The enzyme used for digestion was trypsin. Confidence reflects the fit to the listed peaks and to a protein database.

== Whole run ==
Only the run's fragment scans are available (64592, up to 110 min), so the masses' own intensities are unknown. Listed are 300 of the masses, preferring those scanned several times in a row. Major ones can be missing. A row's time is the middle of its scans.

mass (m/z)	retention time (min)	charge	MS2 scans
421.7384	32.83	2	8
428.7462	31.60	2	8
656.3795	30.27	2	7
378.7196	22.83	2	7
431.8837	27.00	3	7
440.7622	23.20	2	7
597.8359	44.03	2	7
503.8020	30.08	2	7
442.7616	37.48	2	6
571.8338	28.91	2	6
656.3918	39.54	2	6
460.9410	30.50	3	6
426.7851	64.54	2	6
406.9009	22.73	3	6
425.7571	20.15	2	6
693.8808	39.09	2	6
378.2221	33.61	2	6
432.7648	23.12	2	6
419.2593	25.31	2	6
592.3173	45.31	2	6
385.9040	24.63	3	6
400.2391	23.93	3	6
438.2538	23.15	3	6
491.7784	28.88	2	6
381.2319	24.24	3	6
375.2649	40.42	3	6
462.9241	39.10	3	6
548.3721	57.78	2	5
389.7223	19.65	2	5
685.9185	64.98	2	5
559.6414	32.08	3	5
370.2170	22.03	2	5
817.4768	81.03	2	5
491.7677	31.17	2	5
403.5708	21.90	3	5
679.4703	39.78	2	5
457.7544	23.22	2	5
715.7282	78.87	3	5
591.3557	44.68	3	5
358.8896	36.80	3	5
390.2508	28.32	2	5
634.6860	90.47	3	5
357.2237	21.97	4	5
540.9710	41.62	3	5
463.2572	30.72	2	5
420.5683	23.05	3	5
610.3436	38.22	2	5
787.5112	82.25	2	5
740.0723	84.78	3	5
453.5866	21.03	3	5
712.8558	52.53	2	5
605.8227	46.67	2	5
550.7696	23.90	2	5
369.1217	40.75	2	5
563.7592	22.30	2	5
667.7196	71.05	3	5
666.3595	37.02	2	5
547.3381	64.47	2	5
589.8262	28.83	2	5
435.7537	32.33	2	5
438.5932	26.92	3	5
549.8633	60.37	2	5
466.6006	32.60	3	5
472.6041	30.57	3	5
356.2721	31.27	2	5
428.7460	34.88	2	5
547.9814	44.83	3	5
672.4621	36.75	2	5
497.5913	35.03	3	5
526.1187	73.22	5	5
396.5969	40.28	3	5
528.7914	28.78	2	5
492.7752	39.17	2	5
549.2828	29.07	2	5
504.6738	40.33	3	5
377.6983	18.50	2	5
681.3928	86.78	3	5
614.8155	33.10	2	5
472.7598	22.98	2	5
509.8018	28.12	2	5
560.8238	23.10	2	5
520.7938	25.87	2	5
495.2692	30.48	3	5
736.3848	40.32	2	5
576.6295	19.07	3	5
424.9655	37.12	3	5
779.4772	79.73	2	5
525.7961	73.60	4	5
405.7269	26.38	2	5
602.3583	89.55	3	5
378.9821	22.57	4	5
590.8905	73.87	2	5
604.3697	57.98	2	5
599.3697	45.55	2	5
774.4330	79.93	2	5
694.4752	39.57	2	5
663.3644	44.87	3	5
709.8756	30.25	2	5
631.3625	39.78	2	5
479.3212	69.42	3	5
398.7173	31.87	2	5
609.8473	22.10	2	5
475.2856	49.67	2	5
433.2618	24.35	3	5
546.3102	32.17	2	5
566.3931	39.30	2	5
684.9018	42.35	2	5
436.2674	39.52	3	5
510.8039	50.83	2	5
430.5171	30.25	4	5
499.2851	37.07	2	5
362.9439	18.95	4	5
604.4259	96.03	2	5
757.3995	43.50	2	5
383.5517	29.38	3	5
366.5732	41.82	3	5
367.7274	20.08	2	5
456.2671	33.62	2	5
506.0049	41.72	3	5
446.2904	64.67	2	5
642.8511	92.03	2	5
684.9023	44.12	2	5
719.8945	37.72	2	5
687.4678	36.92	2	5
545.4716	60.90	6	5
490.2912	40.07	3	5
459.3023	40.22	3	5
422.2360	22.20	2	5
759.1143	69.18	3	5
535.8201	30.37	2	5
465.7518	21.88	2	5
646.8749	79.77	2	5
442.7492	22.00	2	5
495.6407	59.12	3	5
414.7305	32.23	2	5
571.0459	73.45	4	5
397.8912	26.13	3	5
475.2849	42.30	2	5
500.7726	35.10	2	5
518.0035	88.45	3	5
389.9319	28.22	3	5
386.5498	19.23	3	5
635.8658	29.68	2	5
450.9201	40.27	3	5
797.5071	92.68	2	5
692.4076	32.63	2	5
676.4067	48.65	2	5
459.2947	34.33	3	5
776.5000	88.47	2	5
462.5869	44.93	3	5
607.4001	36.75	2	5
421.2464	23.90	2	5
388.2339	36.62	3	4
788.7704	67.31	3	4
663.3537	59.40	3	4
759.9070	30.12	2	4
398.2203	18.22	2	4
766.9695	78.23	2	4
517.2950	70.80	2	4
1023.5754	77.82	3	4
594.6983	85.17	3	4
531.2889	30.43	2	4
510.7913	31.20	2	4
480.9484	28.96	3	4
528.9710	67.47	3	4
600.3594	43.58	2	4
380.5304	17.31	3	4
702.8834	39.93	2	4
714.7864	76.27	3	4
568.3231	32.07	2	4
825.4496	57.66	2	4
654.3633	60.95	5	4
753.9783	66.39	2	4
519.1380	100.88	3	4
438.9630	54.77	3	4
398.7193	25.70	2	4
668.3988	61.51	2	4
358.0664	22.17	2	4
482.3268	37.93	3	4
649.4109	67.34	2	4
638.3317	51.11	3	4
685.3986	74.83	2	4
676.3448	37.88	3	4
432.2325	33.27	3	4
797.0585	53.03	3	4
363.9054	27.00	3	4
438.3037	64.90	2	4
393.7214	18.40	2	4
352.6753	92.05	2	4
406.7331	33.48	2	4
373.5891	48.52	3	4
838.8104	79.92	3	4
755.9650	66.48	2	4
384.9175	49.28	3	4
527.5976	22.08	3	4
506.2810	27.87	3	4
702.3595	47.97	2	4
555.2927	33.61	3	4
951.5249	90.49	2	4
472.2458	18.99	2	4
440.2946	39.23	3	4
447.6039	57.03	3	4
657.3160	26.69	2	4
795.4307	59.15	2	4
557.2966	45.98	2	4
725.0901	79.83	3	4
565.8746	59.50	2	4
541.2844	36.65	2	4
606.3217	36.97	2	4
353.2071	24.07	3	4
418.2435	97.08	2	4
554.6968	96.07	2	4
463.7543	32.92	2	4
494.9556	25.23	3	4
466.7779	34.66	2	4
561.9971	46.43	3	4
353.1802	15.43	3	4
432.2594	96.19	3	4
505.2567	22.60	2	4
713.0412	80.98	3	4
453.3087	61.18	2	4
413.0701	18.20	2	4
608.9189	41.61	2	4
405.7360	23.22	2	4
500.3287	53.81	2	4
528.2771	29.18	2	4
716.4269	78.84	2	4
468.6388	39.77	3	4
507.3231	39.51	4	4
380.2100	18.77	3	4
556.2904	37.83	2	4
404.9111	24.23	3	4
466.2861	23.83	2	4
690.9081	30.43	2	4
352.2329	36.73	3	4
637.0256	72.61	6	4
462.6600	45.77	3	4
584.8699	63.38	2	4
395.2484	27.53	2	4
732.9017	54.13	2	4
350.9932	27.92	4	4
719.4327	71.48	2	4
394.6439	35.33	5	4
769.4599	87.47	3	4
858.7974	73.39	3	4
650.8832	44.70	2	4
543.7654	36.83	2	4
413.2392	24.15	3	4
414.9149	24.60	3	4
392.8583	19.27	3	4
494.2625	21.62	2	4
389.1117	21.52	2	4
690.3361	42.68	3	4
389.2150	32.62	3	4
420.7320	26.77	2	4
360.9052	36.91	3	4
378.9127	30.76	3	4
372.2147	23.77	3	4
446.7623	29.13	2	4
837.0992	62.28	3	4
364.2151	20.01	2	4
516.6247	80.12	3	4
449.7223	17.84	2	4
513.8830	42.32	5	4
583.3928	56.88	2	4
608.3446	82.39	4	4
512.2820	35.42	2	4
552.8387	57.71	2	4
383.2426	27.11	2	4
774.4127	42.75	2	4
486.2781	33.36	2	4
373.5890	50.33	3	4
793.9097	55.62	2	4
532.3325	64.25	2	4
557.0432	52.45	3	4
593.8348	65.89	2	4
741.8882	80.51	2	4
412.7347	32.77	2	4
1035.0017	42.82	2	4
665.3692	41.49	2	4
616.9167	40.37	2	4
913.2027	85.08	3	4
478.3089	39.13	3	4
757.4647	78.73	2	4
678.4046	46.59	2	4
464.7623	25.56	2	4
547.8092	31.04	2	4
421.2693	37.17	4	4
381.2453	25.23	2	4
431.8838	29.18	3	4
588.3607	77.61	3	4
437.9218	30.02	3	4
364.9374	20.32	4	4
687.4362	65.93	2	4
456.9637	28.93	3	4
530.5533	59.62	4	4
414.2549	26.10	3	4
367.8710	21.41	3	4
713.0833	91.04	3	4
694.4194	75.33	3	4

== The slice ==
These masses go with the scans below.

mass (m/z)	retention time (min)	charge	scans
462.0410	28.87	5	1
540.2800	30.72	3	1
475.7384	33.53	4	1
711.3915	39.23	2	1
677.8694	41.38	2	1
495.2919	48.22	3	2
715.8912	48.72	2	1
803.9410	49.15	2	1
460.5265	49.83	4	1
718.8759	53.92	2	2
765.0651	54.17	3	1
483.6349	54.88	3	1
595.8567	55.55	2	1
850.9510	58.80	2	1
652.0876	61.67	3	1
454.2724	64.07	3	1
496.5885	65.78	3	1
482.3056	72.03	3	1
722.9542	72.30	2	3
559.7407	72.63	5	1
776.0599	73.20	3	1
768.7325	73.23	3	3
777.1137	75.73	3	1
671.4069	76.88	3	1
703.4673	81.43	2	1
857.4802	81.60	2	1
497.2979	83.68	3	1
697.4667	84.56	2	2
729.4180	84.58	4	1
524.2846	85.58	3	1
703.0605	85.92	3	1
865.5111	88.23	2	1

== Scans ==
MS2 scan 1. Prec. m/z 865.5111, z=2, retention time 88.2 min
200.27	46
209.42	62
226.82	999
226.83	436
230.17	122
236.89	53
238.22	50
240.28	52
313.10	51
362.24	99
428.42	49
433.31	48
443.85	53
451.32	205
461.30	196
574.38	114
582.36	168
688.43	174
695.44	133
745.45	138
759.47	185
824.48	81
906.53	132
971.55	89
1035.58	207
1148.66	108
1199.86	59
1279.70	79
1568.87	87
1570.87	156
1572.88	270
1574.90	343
Assigned peaks:
- y1, 451.32
- y2, 582.36
- y3, 695.44
- y4, 824.48
- y5, 971.55
- b1, 362.24
- b2, 461.30
- b3, 574.38
- b4, 688.43
- b5, 759.47
- b6, 906.53
- b7, 1035.58
- b8, 1148.66
- b9, 1279.70
- a2, 433.31
Suggested sequence: (+304.21)-GVLNAFELMK(+304.21) (confident)

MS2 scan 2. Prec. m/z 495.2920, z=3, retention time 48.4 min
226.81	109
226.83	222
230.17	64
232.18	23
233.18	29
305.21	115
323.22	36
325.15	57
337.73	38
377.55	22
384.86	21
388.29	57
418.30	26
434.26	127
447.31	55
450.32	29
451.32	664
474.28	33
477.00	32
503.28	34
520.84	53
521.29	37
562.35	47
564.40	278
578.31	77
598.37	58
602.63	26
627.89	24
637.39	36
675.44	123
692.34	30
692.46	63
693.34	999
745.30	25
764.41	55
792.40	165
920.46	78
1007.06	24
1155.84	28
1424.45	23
Assigned peaks:
- y1, 451.32
- y2, 564.40
- y3, 692.46
- b1, 434.26
- b2, 521.29
- b3, 578.31
- b4, 693.34
- b5, 792.40
- b6, 920.46
- y3-NH3, 675.44
- b2-H2O, 503.28
- a5, 764.41
- cleaved tag, 305.21
Suggested sequence: (+304.21)-ESGDVQIK(+304.21) (confident)

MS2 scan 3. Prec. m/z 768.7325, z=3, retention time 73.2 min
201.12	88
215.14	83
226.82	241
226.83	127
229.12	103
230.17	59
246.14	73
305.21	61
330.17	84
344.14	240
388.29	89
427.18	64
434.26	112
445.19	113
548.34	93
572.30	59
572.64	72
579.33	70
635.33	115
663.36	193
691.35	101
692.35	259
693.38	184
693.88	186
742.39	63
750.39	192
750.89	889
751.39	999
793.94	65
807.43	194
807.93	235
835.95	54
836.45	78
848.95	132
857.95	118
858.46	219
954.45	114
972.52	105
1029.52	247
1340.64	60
Assigned peaks:
- y2, 246.14
- b1, 434.26
- b4, 635.33
- b5, 692.35
- b7, 954.45
- b8 2+, 693.88
- b9 2+, 751.39
- b10 2+, 807.93
- b11 2+, 858.46
- b13 2+, 972.52
- y2-NH3, 229.12
- y3-NH3, 344.14
- b9-H2O 2+, 742.39
- int. IT, 215.14
- int. DIT, 330.17
- int. TLDD, 445.19
- int. DK(+304.21)D, 663.36
- cleaved tag, 305.21
Suggested sequence: (+304.21)-EGGSGFDK(+304.21)DITLDDLN (confident)

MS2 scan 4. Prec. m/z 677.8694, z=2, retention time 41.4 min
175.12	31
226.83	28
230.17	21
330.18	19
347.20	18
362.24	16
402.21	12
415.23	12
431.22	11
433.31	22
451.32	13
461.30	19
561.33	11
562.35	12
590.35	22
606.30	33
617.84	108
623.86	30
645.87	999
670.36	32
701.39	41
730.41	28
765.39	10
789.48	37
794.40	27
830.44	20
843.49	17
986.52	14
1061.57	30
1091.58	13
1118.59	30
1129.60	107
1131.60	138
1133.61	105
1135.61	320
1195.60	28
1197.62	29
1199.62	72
Assigned peaks:
- y1, 175.12
- y3, 347.20
- y5, 561.33
- y7, 765.39
- b1, 362.24
- b2, 461.30
- b3, 590.35
- b5, 794.40
- y3-NH3, 330.18
- y4-NH3, 431.22
- y7-CH4SO, 701.39
- y8-CH4SO, 830.44
- b5-CH4SO, 730.41
- b6-CH4SO, 843.49
- a2, 433.31
- a3, 562.35
- prec-CH4SO 2+, 645.87
Suggested sequence: (+304.21)-GVEGM(+15.99)ITTAR (fairly confident)

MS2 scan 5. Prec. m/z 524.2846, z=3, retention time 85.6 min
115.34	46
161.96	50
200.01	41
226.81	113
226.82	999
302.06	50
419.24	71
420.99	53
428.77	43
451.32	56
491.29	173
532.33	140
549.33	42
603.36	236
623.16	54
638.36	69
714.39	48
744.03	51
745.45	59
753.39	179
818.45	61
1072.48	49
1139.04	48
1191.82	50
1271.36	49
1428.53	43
Assigned peaks:
- y3, 419.24
- y4, 532.33
- y5, 603.36
- y7, 818.45
- b1, 491.29
- b2, 638.36
- b3, 753.39
- y6-NH3, 714.39
Suggested sequence: (+304.21)-WFDSQALMLR (confident)

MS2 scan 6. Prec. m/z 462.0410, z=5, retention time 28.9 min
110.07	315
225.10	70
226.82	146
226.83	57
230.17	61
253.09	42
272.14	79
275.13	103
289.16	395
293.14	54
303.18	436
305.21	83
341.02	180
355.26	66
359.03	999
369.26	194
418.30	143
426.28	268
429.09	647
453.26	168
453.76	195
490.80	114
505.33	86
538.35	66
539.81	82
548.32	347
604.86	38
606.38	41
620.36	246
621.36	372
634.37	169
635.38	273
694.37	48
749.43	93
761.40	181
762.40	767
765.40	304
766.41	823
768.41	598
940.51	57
Assigned peaks:
- y2, 293.14
- b1 2+, 369.26
- b2 2+, 426.28
- b3 2+, 490.80
- b4 2+, 548.32
- b5 2+, 604.86
- y2-H2O, 275.13
- b4-NH3 2+, 539.81
- immonium H, 110.07
- cleaved tag, 305.21
Suggested sequence: (+304.21)-K(+304.21)NEDIEHSHTVDHH (fairly confident)

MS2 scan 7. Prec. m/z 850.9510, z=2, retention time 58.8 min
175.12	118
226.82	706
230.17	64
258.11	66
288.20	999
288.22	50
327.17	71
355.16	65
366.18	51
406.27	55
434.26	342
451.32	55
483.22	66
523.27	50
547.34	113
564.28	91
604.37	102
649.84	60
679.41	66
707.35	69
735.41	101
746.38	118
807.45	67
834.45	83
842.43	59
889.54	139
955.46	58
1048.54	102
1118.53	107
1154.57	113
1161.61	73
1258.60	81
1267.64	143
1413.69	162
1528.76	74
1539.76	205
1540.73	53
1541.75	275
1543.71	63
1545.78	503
Assigned peaks:
- y1, 175.12
- y2, 288.20
- y10, 1154.57
- y11, 1267.64
- b1, 434.26
- b2, 547.34
- b3, 604.37
- b4, 735.41
- b7, 1048.54
- b8, 1161.61
- b9 2+, 649.84
- b10, 1413.69
- b10 2+, 707.35
- y4-NH3, 523.27
- y7-NH3, 834.45
- a1, 406.27
- prec-NH3 2+, 842.43
- int. IHD, 366.18
- int. PTIHD, 564.28
Suggested sequence: (+304.21)-ELGMDPTIHDIR (confident)

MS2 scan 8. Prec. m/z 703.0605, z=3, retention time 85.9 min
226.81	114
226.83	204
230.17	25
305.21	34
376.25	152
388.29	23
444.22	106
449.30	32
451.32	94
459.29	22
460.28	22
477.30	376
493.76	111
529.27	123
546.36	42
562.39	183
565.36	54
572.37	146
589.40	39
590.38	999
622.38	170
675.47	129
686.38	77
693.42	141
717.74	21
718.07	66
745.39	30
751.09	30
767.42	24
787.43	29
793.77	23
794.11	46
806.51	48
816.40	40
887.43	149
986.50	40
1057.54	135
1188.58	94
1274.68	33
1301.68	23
Assigned peaks:
- y1, 451.32
- y2, 565.36
- y3, 622.38
- y4, 693.42
- y5, 806.51
- b7, 816.40
- b8, 887.43
- b8 2+, 444.22
- b9, 986.50
- b9 2+, 493.76
- b10, 1057.54
- b10 2+, 529.27
- b11, 1188.58
- b12, 1301.68
- cleaved tag, 305.21
Suggested sequence: NYRPVADAVAMLLAGNK(+304.21) (confident)

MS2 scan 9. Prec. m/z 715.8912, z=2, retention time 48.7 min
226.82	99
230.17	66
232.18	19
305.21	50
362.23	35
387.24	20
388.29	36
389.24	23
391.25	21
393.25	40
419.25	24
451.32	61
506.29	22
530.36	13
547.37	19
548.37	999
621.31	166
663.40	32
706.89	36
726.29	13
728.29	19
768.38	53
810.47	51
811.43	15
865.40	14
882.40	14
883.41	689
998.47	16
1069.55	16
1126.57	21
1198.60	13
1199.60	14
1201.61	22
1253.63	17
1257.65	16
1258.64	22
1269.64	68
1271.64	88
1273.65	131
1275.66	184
Assigned peaks:
- y1, 451.32
- y2, 548.37
- y3, 663.40
- y4, 810.47
- y7, 1069.55
- b1, 362.23
- b2, 419.25
- b3, 506.29
- b4, 621.31
- b5, 768.38
- b6, 883.41
- y2-H2O, 530.36
- b6-H2O, 865.40
- prec-H2O 2+, 706.89
- cleaved tag, 305.21
Suggested sequence: (+304.21)-GGSDFDPK(+304.21) (confident)

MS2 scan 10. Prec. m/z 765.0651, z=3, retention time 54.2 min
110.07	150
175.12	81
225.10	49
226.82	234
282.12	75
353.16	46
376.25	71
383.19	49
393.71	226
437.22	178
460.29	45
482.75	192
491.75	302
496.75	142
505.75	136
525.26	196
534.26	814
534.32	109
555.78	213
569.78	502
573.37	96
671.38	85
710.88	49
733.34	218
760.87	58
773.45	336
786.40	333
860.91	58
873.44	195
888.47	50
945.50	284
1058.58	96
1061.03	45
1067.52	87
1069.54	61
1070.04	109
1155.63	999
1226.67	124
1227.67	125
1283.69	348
Assigned peaks:
- y1, 175.12
- y4, 460.29
- y5, 573.37
- y7, 773.45
- y8, 888.47
- y9, 945.50
- y10, 1058.58
- y11, 1155.63
- y12, 1226.67
- y13, 1283.69
- y14 2+, 710.88
- b1, 376.25
- b3, 534.32
- b4, 671.38
- b5, 786.40
- b5 2+, 393.71
- b6, 873.44
- b6 2+, 437.22
- b7 2+, 505.75
- b8, 1067.52
- b8 2+, 534.26
- b9 2+, 569.78
- b13 2+, 760.87
- b15 2+, 860.91
- b7-H2O 2+, 496.75
- b8-H2O 2+, 525.26
- int. SH, 225.10
- int. SHG, 282.12
- int. SHGA, 353.16
- int. PLGD, 383.19
- immonium H, 110.07
- y12 M+1, 1227.67
Suggested sequence: (+304.21)-AGTHDSHGAPLGDAEIALTR (confident)

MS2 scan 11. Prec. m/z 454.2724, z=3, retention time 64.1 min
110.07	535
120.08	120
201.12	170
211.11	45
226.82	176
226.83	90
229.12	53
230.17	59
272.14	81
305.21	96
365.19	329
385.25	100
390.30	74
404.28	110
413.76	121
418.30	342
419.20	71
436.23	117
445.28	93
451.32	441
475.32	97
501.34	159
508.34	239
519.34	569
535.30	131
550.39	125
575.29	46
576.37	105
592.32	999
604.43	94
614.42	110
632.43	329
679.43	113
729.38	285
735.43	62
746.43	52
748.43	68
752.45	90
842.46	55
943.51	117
Assigned peaks:
- y3, 436.23
- y4, 535.30
- y5, 592.32
- y6, 729.38
- y6 2+, 365.19
- y7, 842.46
- y8, 943.51
- b1, 418.30
- b2, 519.34
- b3, 632.43
- b4 2+, 385.25
- b5 2+, 413.76
- y2-NH3, 272.14
- y3-NH3, 419.20
- y5-NH3, 575.29
- b2-H2O, 501.34
- b3-H2O, 614.42
- a1, 390.30
- a3, 604.43
- immonium H, 110.07
- immonium F, 120.08
- cleaved tag, 305.21
Suggested sequence: (+304.21)-LTLHGVFNR (confident)

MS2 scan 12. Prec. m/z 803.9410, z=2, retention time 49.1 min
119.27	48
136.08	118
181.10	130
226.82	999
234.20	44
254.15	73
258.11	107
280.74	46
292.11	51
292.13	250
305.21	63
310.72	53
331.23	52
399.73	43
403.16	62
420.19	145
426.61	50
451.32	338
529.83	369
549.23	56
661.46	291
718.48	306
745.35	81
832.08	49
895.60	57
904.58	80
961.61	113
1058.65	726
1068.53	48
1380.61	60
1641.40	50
Assigned peaks:
- y1, 451.32
- y3, 661.46
- y4, 718.48
- y6, 904.58
- y7, 961.61
- y8, 1058.65
- y8 2+, 529.83
- b2, 292.13
- b3, 420.19
- b4, 549.23
- b3-NH3, 403.16
- int. PGV, 254.15
- int. QE, 258.11
- immonium Y, 136.08
- cleaved tag, 305.21
Suggested sequence: YQQEPGVSGPLK(+304.21) (confident)

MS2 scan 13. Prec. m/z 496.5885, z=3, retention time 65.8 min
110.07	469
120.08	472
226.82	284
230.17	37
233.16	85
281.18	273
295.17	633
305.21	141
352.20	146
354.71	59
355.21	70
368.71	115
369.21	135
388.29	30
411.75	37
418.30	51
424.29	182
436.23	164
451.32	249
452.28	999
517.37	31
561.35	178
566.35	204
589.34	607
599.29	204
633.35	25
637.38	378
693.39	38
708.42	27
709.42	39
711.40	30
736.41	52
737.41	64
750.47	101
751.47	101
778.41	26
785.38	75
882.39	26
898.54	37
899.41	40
Assigned peaks:
- y4, 436.23
- y5, 599.29
- y6, 785.38
- y7, 899.41
- b1, 452.28
- b2, 589.34
- b2 2+, 295.17
- b3 2+, 352.20
- y7-NH3, 882.39
- a1, 424.29
- a2, 561.35
- immonium H, 110.07
- immonium F, 120.08
- cleaved tag, 305.21
Suggested sequence: (+304.21)-FHNWYGFGR (confident)

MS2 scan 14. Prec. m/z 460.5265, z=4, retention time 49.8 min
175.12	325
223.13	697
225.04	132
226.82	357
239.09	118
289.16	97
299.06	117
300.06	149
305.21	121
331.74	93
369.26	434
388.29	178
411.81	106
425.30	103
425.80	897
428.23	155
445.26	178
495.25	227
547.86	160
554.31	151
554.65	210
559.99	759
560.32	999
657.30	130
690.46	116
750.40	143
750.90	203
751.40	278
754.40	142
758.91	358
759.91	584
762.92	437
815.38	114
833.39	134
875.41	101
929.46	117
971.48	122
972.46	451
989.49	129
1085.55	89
Assigned peaks:
- y1, 175.12
- y3, 445.26
- y3 2+, 223.13
- y8, 989.49
- y8 2+, 495.25
- b1 2+, 369.26
- b2 2+, 425.80
- b4 2+, 547.86
- y3-NH3, 428.23
- y5-NH3, 657.30
- y7-NH3, 875.41
- y8-H2O, 971.48
- y8-NH3, 972.46
- y9-NH3, 1085.55
- cleaved tag, 305.21
Suggested sequence: (+304.21)-K(+304.21)LPFANDNRR (confident)

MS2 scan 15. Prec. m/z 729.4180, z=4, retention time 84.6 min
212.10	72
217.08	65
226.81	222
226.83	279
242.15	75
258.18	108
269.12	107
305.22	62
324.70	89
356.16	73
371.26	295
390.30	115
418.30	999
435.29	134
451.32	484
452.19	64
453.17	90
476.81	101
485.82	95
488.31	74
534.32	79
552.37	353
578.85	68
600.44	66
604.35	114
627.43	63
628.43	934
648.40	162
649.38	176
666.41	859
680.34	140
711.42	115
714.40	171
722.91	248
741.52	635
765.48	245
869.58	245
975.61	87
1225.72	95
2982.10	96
Assigned peaks:
- y1, 451.32
- y2, 552.37
- y3, 666.41
- y4, 765.48
- y6, 975.61
- y6 2+, 488.31
- y12 2+, 722.91
- b1, 418.30
- b3, 628.43
- b4, 741.52
- b5, 869.58
- y3-H2O, 648.40
- y3-NH3, 649.38
- y3-H2O 2+, 324.70
- y12-NH3 2+, 714.40
- b9-H2O, 1225.72
- a1, 390.30
- a3, 600.44
- int. NP, 212.10
- int. TD, 217.08
- int. LQ, 242.15
- int. NPG, 269.12
- int. PGNS, 356.16
- cleaved tag, 305.22
Suggested sequence: (+304.21)-IPLLQTDASINPGNSGGPLVNTK(+304.21) (leaning); alternatively (+304.21)-IPLIQTDASINPGNSGGPLVNTK(+304.21) (doubtful)
Leucine and isoleucine cannot be told apart here.

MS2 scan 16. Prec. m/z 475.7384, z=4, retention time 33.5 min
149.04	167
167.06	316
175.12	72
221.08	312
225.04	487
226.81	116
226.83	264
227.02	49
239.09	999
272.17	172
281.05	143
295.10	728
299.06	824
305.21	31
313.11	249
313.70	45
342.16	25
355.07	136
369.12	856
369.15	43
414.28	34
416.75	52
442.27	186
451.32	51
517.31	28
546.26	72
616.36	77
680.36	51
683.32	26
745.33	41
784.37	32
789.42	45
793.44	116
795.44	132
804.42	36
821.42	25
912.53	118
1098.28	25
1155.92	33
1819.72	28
Assigned peaks:
- y1, 175.12
- y4, 546.26
- y5, 683.32
- y5 2+, 342.16
- y6, 784.37
- b1, 442.27
- b3 2+, 313.70
- a1, 414.28
- cleaved tag, 305.21
Suggested sequence: (+304.21)-HLAMETETHQQDR (fairly confident)

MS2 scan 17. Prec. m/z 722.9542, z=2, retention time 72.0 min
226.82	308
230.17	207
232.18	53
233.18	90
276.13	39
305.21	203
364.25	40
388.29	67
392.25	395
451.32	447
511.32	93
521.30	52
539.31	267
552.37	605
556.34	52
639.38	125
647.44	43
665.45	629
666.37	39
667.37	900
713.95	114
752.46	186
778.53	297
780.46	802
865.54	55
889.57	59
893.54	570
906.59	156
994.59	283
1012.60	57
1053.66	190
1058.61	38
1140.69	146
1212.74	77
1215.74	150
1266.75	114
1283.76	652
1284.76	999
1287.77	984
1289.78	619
Assigned peaks:
- y1, 451.32
- y2, 552.37
- y3, 665.45
- y4, 778.53
- y5, 906.59
- y6, 1053.66
- b1, 392.25
- b2, 539.31
- b3, 667.37
- b4, 780.46
- b5, 893.54
- b6, 994.59
- y3-H2O, 647.44
- y5-NH3, 889.57
- b2-H2O, 521.30
- a1, 364.25
- a2, 511.32
- a3, 639.38
- a4, 752.46
- a5, 865.54
- prec-H2O 2+, 713.95
- int. FQ, 276.13
- cleaved tag, 305.21
Suggested sequence: (+304.21)-SFQILTK(+304.21) (confident)

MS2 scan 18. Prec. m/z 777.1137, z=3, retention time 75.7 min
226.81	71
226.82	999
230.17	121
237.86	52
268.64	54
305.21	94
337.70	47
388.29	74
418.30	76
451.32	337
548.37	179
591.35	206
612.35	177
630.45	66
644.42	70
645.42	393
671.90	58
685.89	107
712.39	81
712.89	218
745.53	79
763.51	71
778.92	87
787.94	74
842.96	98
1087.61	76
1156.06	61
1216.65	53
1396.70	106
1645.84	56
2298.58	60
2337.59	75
Assigned peaks:
- y1, 451.32
- y2, 548.37
- y3, 645.42
- b5 2+, 612.35
- b6 2+, 685.89
- b7 2+, 778.92
- b8 2+, 842.96
- cleaved tag, 305.21
Suggested sequence: (+304.21)-DGK(+304.21)QWFWQPPK(+304.21) (fairly confident)

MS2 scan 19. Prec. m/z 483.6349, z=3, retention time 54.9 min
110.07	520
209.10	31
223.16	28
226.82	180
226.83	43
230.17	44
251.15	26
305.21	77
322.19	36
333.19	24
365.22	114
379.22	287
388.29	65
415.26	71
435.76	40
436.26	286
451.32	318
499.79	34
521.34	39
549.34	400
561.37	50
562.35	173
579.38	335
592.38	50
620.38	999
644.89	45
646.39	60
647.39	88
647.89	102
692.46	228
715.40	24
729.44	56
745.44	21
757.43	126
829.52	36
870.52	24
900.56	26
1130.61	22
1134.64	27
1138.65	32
Assigned peaks:
- y1, 451.32
- y2, 579.38
- y3, 692.46
- y4, 829.52
- y4 2+, 415.26
- y5, 900.56
- b1, 436.26
- b2, 549.34
- b3, 620.38
- b4, 757.43
- b4 2+, 379.22
- b5, 870.52
- b5 2+, 435.76
- b6 2+, 499.79
- y2-H2O, 561.37
- y2-NH3, 562.35
- a2, 521.34
- a3, 592.38
- a4, 729.44
- int. AH, 209.10
- int. HL-CO, 223.16
- int. HL, 251.15
- int. IAH, 322.19
- immonium H, 110.07
- cleaved tag, 305.21
Suggested sequence: (+304.21)-MIAHLQK(+304.21) (confident)

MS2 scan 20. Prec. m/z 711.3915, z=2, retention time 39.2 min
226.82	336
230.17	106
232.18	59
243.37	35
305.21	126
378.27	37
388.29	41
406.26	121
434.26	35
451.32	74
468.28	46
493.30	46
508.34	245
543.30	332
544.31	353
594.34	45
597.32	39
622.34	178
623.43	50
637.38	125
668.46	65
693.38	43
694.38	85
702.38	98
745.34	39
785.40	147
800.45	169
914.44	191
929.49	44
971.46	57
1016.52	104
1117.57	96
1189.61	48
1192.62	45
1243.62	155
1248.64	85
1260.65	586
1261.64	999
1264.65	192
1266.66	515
Assigned peaks:
- y1, 451.32
- y2, 508.34
- y3, 637.38
- y4, 800.45
- y5, 929.49
- y6, 1016.52
- b1, 406.26
- b2, 493.30
- b3, 622.34
- b4, 785.40
- b5, 914.44
- b6, 971.46
- a1, 378.27
- a3, 594.34
- cleaved tag, 305.21
Suggested sequence: (+304.21)-TSEYEGK(+304.21) (confident)

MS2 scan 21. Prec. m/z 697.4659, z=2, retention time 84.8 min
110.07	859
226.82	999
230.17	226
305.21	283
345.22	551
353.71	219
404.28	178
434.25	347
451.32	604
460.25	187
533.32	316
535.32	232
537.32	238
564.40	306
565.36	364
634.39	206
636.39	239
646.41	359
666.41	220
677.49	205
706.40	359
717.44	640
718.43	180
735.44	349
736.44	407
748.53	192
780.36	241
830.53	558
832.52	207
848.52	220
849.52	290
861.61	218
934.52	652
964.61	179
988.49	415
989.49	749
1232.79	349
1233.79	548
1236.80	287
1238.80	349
Assigned peaks:
- y1, 451.32
- y2, 564.40
- y3, 677.49
- y4, 748.53
- y5, 861.61
- b1, 434.25
- b2, 533.32
- b3, 646.41
- b4, 717.44
- b5, 830.53
- cleaved tag, 305.21
Suggested sequence: (+304.21)-EVLALLK(+304.21) (fairly confident)

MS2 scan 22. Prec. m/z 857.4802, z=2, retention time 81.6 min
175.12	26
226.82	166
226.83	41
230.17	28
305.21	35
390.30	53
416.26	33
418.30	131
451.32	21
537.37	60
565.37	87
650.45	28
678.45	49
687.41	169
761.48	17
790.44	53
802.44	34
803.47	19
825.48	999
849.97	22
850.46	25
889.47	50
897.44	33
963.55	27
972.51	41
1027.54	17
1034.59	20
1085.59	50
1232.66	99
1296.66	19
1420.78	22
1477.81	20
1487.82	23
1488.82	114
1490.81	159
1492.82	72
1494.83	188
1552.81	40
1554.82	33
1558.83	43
Assigned peaks:
- y1, 175.12
- y4, 416.26
- y7, 687.41
- y8, 802.44
- y9, 889.47
- y12, 1296.66
- b1, 418.30
- b2, 565.37
- b3, 678.45
- b4, 825.48
- b6, 1027.54
- y10-CH4SO, 972.51
- y11-CH4SO, 1085.59
- y12-CH4SO, 1232.66
- b4-CH4SO, 761.48
- b6-CH4SO, 963.55
- a1, 390.30
- a2, 537.37
- a3, 650.45
- cleaved tag, 305.21
Suggested sequence: (+304.21)-LFLM(+15.99)SDAVTAGLR (confident)

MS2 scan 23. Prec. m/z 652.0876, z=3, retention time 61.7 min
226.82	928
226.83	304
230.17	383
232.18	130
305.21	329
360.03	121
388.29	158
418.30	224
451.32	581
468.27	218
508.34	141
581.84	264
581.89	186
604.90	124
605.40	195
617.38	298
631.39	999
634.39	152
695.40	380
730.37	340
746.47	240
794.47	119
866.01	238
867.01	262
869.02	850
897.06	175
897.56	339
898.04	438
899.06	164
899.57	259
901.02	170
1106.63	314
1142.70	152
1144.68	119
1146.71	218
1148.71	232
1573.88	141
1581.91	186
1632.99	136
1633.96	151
Assigned peaks:
- y1, 451.32
- y5 2+, 604.90
- b1, 418.30
- b4, 746.47
- cleaved tag, 305.21
Suggested sequence: (+304.21)-LSIQPVEK(+304.21)K(+304.21) (fairly confident)

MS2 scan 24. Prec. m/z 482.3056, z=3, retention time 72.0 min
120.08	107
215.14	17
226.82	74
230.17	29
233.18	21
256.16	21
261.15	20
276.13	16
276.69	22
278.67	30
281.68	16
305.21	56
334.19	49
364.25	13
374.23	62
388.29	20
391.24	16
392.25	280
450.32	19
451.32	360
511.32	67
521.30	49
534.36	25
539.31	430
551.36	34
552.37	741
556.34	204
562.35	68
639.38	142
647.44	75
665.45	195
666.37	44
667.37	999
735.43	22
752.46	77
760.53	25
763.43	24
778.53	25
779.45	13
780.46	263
The same neutral mass as scan 17, in a different charge state and at about the same time. Shared peaks include that scan's b1, b2, b3, b4, y1, y2, y3 and y4.
Assigned peaks:
- y1, 451.32
- y2, 552.37
- y2 2+, 276.69
- y3, 665.45
- y4, 778.53
- b1, 392.25
- b2, 539.31
- b3, 667.37
- b4, 780.46
- y2-H2O, 534.36
- y3-H2O, 647.44
- y4-H2O, 760.53
- b2-H2O, 521.30
- b4-NH3, 763.43
- a1, 364.25
- a2, 511.32
- a3, 639.38
- a4, 752.46
- int. LT, 215.14
- int. FQ, 276.13
- immonium F, 120.08
- cleaved tag, 305.21
Suggested sequence: (+304.21)-SFQILTK(+304.21) (confident)

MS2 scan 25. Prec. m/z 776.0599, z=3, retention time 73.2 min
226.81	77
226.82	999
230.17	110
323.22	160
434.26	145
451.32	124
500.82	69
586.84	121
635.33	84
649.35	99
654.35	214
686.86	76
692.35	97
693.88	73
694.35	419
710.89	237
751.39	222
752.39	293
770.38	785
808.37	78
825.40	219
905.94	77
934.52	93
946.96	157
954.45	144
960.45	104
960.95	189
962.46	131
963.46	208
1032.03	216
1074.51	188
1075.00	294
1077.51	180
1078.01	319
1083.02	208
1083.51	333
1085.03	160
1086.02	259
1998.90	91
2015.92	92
Assigned peaks:
- y7, 825.40
- y9 2+, 686.86
- y15 2+, 946.96
- b1, 434.26
- b4, 635.33
- b5, 692.35
- b7, 954.45
- b8 2+, 693.88
- b9 2+, 751.39
- y7-NH3, 808.37
- prec-NH3 3+, 770.38
Suggested sequence: (+304.21)-EGGSGFDK(+304.21)DITLDDLN and a sodium ion in place of a proton (+21.982 Da), position not fixed by the fragments (tentative)

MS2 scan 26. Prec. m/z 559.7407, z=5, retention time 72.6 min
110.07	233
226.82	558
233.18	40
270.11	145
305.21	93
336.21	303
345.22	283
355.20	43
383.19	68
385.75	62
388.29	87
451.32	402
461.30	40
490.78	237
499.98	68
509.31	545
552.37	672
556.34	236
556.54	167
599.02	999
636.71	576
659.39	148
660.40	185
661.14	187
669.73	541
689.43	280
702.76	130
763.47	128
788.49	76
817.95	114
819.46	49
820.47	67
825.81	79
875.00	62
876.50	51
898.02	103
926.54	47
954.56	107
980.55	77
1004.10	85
Assigned peaks:
- y1, 451.32
- y2, 552.37
- y3, 689.43
- y3 2+, 345.22
- y4, 788.49
- b6, 980.55
- b6 2+, 490.78
- b8 2+, 763.47
- b8 3+, 509.31
- b11 2+, 898.02
- b11 3+, 599.02
- b12 2+, 954.56
- b12 3+, 636.71
- b13 2+, 1004.10
- b13 3+, 669.73
- b14 3+, 702.76
- y3-H2O 2+, 336.21
- y4-H2O 2+, 385.75
- prec-NH3 5+, 556.34
- int. PGD, 270.11
- int. PGDL, 383.19
- immonium H, 110.07
- cleaved tag, 305.21
- prec-NH3 5+ M+1, 556.54
Suggested sequence: (+304.21)-RLSFGDLK(+304.21)PGDLVVHTK(+304.21) (confident)

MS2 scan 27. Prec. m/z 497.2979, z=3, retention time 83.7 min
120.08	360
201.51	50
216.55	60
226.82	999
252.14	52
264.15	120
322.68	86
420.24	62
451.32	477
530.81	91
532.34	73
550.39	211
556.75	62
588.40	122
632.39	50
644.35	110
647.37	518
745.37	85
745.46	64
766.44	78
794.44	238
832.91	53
Assigned peaks: nothing assigned
Suggested sequence: none found

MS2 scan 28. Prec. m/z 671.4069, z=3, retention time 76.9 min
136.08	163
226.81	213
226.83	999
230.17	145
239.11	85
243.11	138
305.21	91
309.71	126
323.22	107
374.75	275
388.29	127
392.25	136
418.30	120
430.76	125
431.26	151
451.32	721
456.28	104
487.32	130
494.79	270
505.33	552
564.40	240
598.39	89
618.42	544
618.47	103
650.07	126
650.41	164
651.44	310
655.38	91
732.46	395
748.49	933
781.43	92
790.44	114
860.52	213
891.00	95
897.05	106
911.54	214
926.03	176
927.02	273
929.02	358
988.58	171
Assigned peaks:
- y1, 451.32
- y2, 564.40
- y3, 651.44
- y4, 748.49
- y4 2+, 374.75
- y5, 911.54
- y5 2+, 456.28
- b1, 392.25
- b2, 505.33
- b3, 618.42
- b4, 732.46
- b5, 860.52
- b6, 988.58
- b2-H2O, 487.32
- int. NQ, 243.11
- immonium Y, 136.08
- cleaved tag, 305.21
Suggested sequence: (+304.21)-SLLNQQIYPSIK(+304.21) (confident)

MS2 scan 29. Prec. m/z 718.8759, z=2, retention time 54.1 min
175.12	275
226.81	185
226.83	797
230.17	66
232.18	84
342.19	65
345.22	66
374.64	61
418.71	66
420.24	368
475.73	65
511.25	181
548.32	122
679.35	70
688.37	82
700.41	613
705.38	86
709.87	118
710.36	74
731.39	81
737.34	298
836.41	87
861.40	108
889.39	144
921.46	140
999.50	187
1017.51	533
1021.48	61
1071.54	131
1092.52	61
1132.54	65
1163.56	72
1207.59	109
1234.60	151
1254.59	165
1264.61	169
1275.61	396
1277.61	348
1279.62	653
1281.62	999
Assigned peaks:
- y1, 175.12
- y3, 345.22
- y7, 700.41
- y9, 1017.51
- b1, 420.24
- b3, 737.34
- b4, 836.41
- b6, 1021.48
- b7, 1092.52
- b8, 1163.56
- y9-H2O, 999.50
- prec-H2O 2+, 709.87
- prec-NH3 2+, 710.36
Suggested sequence: (+304.21)-DW(+15.99)DVNAAAVR (leaning)

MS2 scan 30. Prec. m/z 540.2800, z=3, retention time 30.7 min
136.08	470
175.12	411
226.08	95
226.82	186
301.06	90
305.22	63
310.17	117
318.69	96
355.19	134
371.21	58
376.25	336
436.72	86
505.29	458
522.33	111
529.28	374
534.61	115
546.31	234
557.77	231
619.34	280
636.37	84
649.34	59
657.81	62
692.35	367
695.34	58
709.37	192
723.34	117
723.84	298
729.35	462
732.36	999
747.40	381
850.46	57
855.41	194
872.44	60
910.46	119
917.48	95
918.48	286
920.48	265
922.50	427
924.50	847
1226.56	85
Assigned peaks:
- y1, 175.12
- y5, 546.31
- y6, 709.37
- y6 2+, 355.19
- y7, 872.44
- y7 2+, 436.72
- y9 2+, 557.77
- b1, 376.25
- b2, 505.29
- b3, 619.34
- b4, 747.40
- b5, 910.46
- y3-NH3, 371.21
- y5-NH3, 529.28
- y6-NH3, 692.35
- y7-NH3, 855.41
- y10-NH3, 1226.56
- prec-NH3 3+, 534.61
- immonium Y, 136.08
- cleaved tag, 305.22
Suggested sequence: (+304.21)-AENQYYGTGRR (confident)

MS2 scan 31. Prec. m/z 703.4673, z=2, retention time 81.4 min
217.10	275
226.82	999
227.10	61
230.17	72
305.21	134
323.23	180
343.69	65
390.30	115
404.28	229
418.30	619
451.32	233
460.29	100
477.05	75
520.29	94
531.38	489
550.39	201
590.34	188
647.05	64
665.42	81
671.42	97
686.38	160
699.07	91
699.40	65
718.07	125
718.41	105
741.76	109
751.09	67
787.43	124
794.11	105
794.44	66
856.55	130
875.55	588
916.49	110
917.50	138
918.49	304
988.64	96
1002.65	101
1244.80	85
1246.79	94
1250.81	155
Assigned peaks:
- y1, 451.32
- y2, 550.39
- y3, 665.42
- y5, 875.55
- y6, 988.64
- b1, 418.30
- b2, 531.38
- b5, 856.55
- a1, 390.30
- cleaved tag, 305.21
Suggested sequence: (+304.21)-LIPIDVK(+304.21) (leaning)

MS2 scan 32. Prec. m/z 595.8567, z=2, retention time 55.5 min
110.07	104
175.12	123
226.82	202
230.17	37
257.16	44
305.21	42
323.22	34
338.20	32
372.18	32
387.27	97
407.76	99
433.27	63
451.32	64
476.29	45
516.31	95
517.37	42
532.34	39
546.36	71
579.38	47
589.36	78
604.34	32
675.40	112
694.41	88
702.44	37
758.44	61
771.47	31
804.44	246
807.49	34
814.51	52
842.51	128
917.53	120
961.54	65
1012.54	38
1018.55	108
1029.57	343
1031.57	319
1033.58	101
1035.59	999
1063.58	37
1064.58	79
Assigned peaks:
- y1, 175.12
- y3, 387.27
- y4, 516.31
- y6, 758.44
- b1, 433.27
- b2, 546.36
- b3, 675.40
- b4, 804.44
- b5, 917.53
- y2-NH3, 257.16
- int. IEE, 372.18
- cleaved tag, 305.21
Suggested sequence: (+304.21)-QIEELVR (tentative); alternatively (+304.21)-QIEEIVR (doubtful)
Leucine and isoleucine cannot be told apart here.

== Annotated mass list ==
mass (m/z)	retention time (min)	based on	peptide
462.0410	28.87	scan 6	(+304.21)-K(+304.21)NEDIEHSHTVDHH
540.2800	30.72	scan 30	(+304.21)-AENQYYGTGRR
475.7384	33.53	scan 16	(+304.21)-HLAMETETHQQDR
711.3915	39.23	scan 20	(+304.21)-TSEYEGK(+304.21)
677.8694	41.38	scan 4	(+304.21)-GVEGM(+15.99)ITTAR
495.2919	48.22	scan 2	(+304.21)-ESGDVQIK(+304.21)
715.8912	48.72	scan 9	(+304.21)-GGSDFDPK(+304.21)
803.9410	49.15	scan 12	YQQEPGVSGPLK(+304.21)
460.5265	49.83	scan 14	(+304.21)-K(+304.21)LPFANDNRR
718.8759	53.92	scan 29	(+304.21)-DW(+15.99)DVNAAAVR (uncertain)
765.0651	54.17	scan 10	(+304.21)-AGTHDSHGAPLGDAEIALTR
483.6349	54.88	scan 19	(+304.21)-MIAHLQK(+304.21)
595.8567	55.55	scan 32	(+304.21)-QIEELVR (I or L uncertain)
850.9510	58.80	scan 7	(+304.21)-ELGMDPTIHDIR
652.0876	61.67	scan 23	(+304.21)-LSIQPVEK(+304.21)K(+304.21)
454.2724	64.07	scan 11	(+304.21)-LTLHGVFNR
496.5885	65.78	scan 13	(+304.21)-FHNWYGFGR
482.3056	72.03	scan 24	(+304.21)-SFQILTK(+304.21)
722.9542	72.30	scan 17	(+304.21)-SFQILTK(+304.21)
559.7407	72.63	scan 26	(+304.21)-RLSFGDLK(+304.21)PGDLVVHTK(+304.21)
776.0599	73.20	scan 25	(+304.21)-EGGSGFDK(+304.21)DITLDDLN with a sodium ion in place of a proton (+21.982 Da) (unlocalised) (only a guess)
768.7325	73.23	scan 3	(+304.21)-EGGSGFDK(+304.21)DITLDDLN
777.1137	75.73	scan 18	(+304.21)-DGK(+304.21)QWFWQPPK(+304.21)
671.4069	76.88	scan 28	(+304.21)-SLLNQQIYPSIK(+304.21)
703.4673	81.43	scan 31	(+304.21)-LIPIDVK(+304.21) (uncertain)
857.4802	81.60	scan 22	(+304.21)-LFLM(+15.99)SDAVTAGLR
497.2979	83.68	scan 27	unknown
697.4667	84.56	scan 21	(+304.21)-EVLALLK(+304.21)
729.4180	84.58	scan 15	(+304.21)-IPLLQTDASINPGNSGGPLVNTK(+304.21) (I or L uncertain)
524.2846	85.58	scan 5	(+304.21)-WFDSQALMLR
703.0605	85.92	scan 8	NYRPVADAVAMLLAGNK(+304.21)
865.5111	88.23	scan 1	(+304.21)-GVLNAFELMK(+304.21)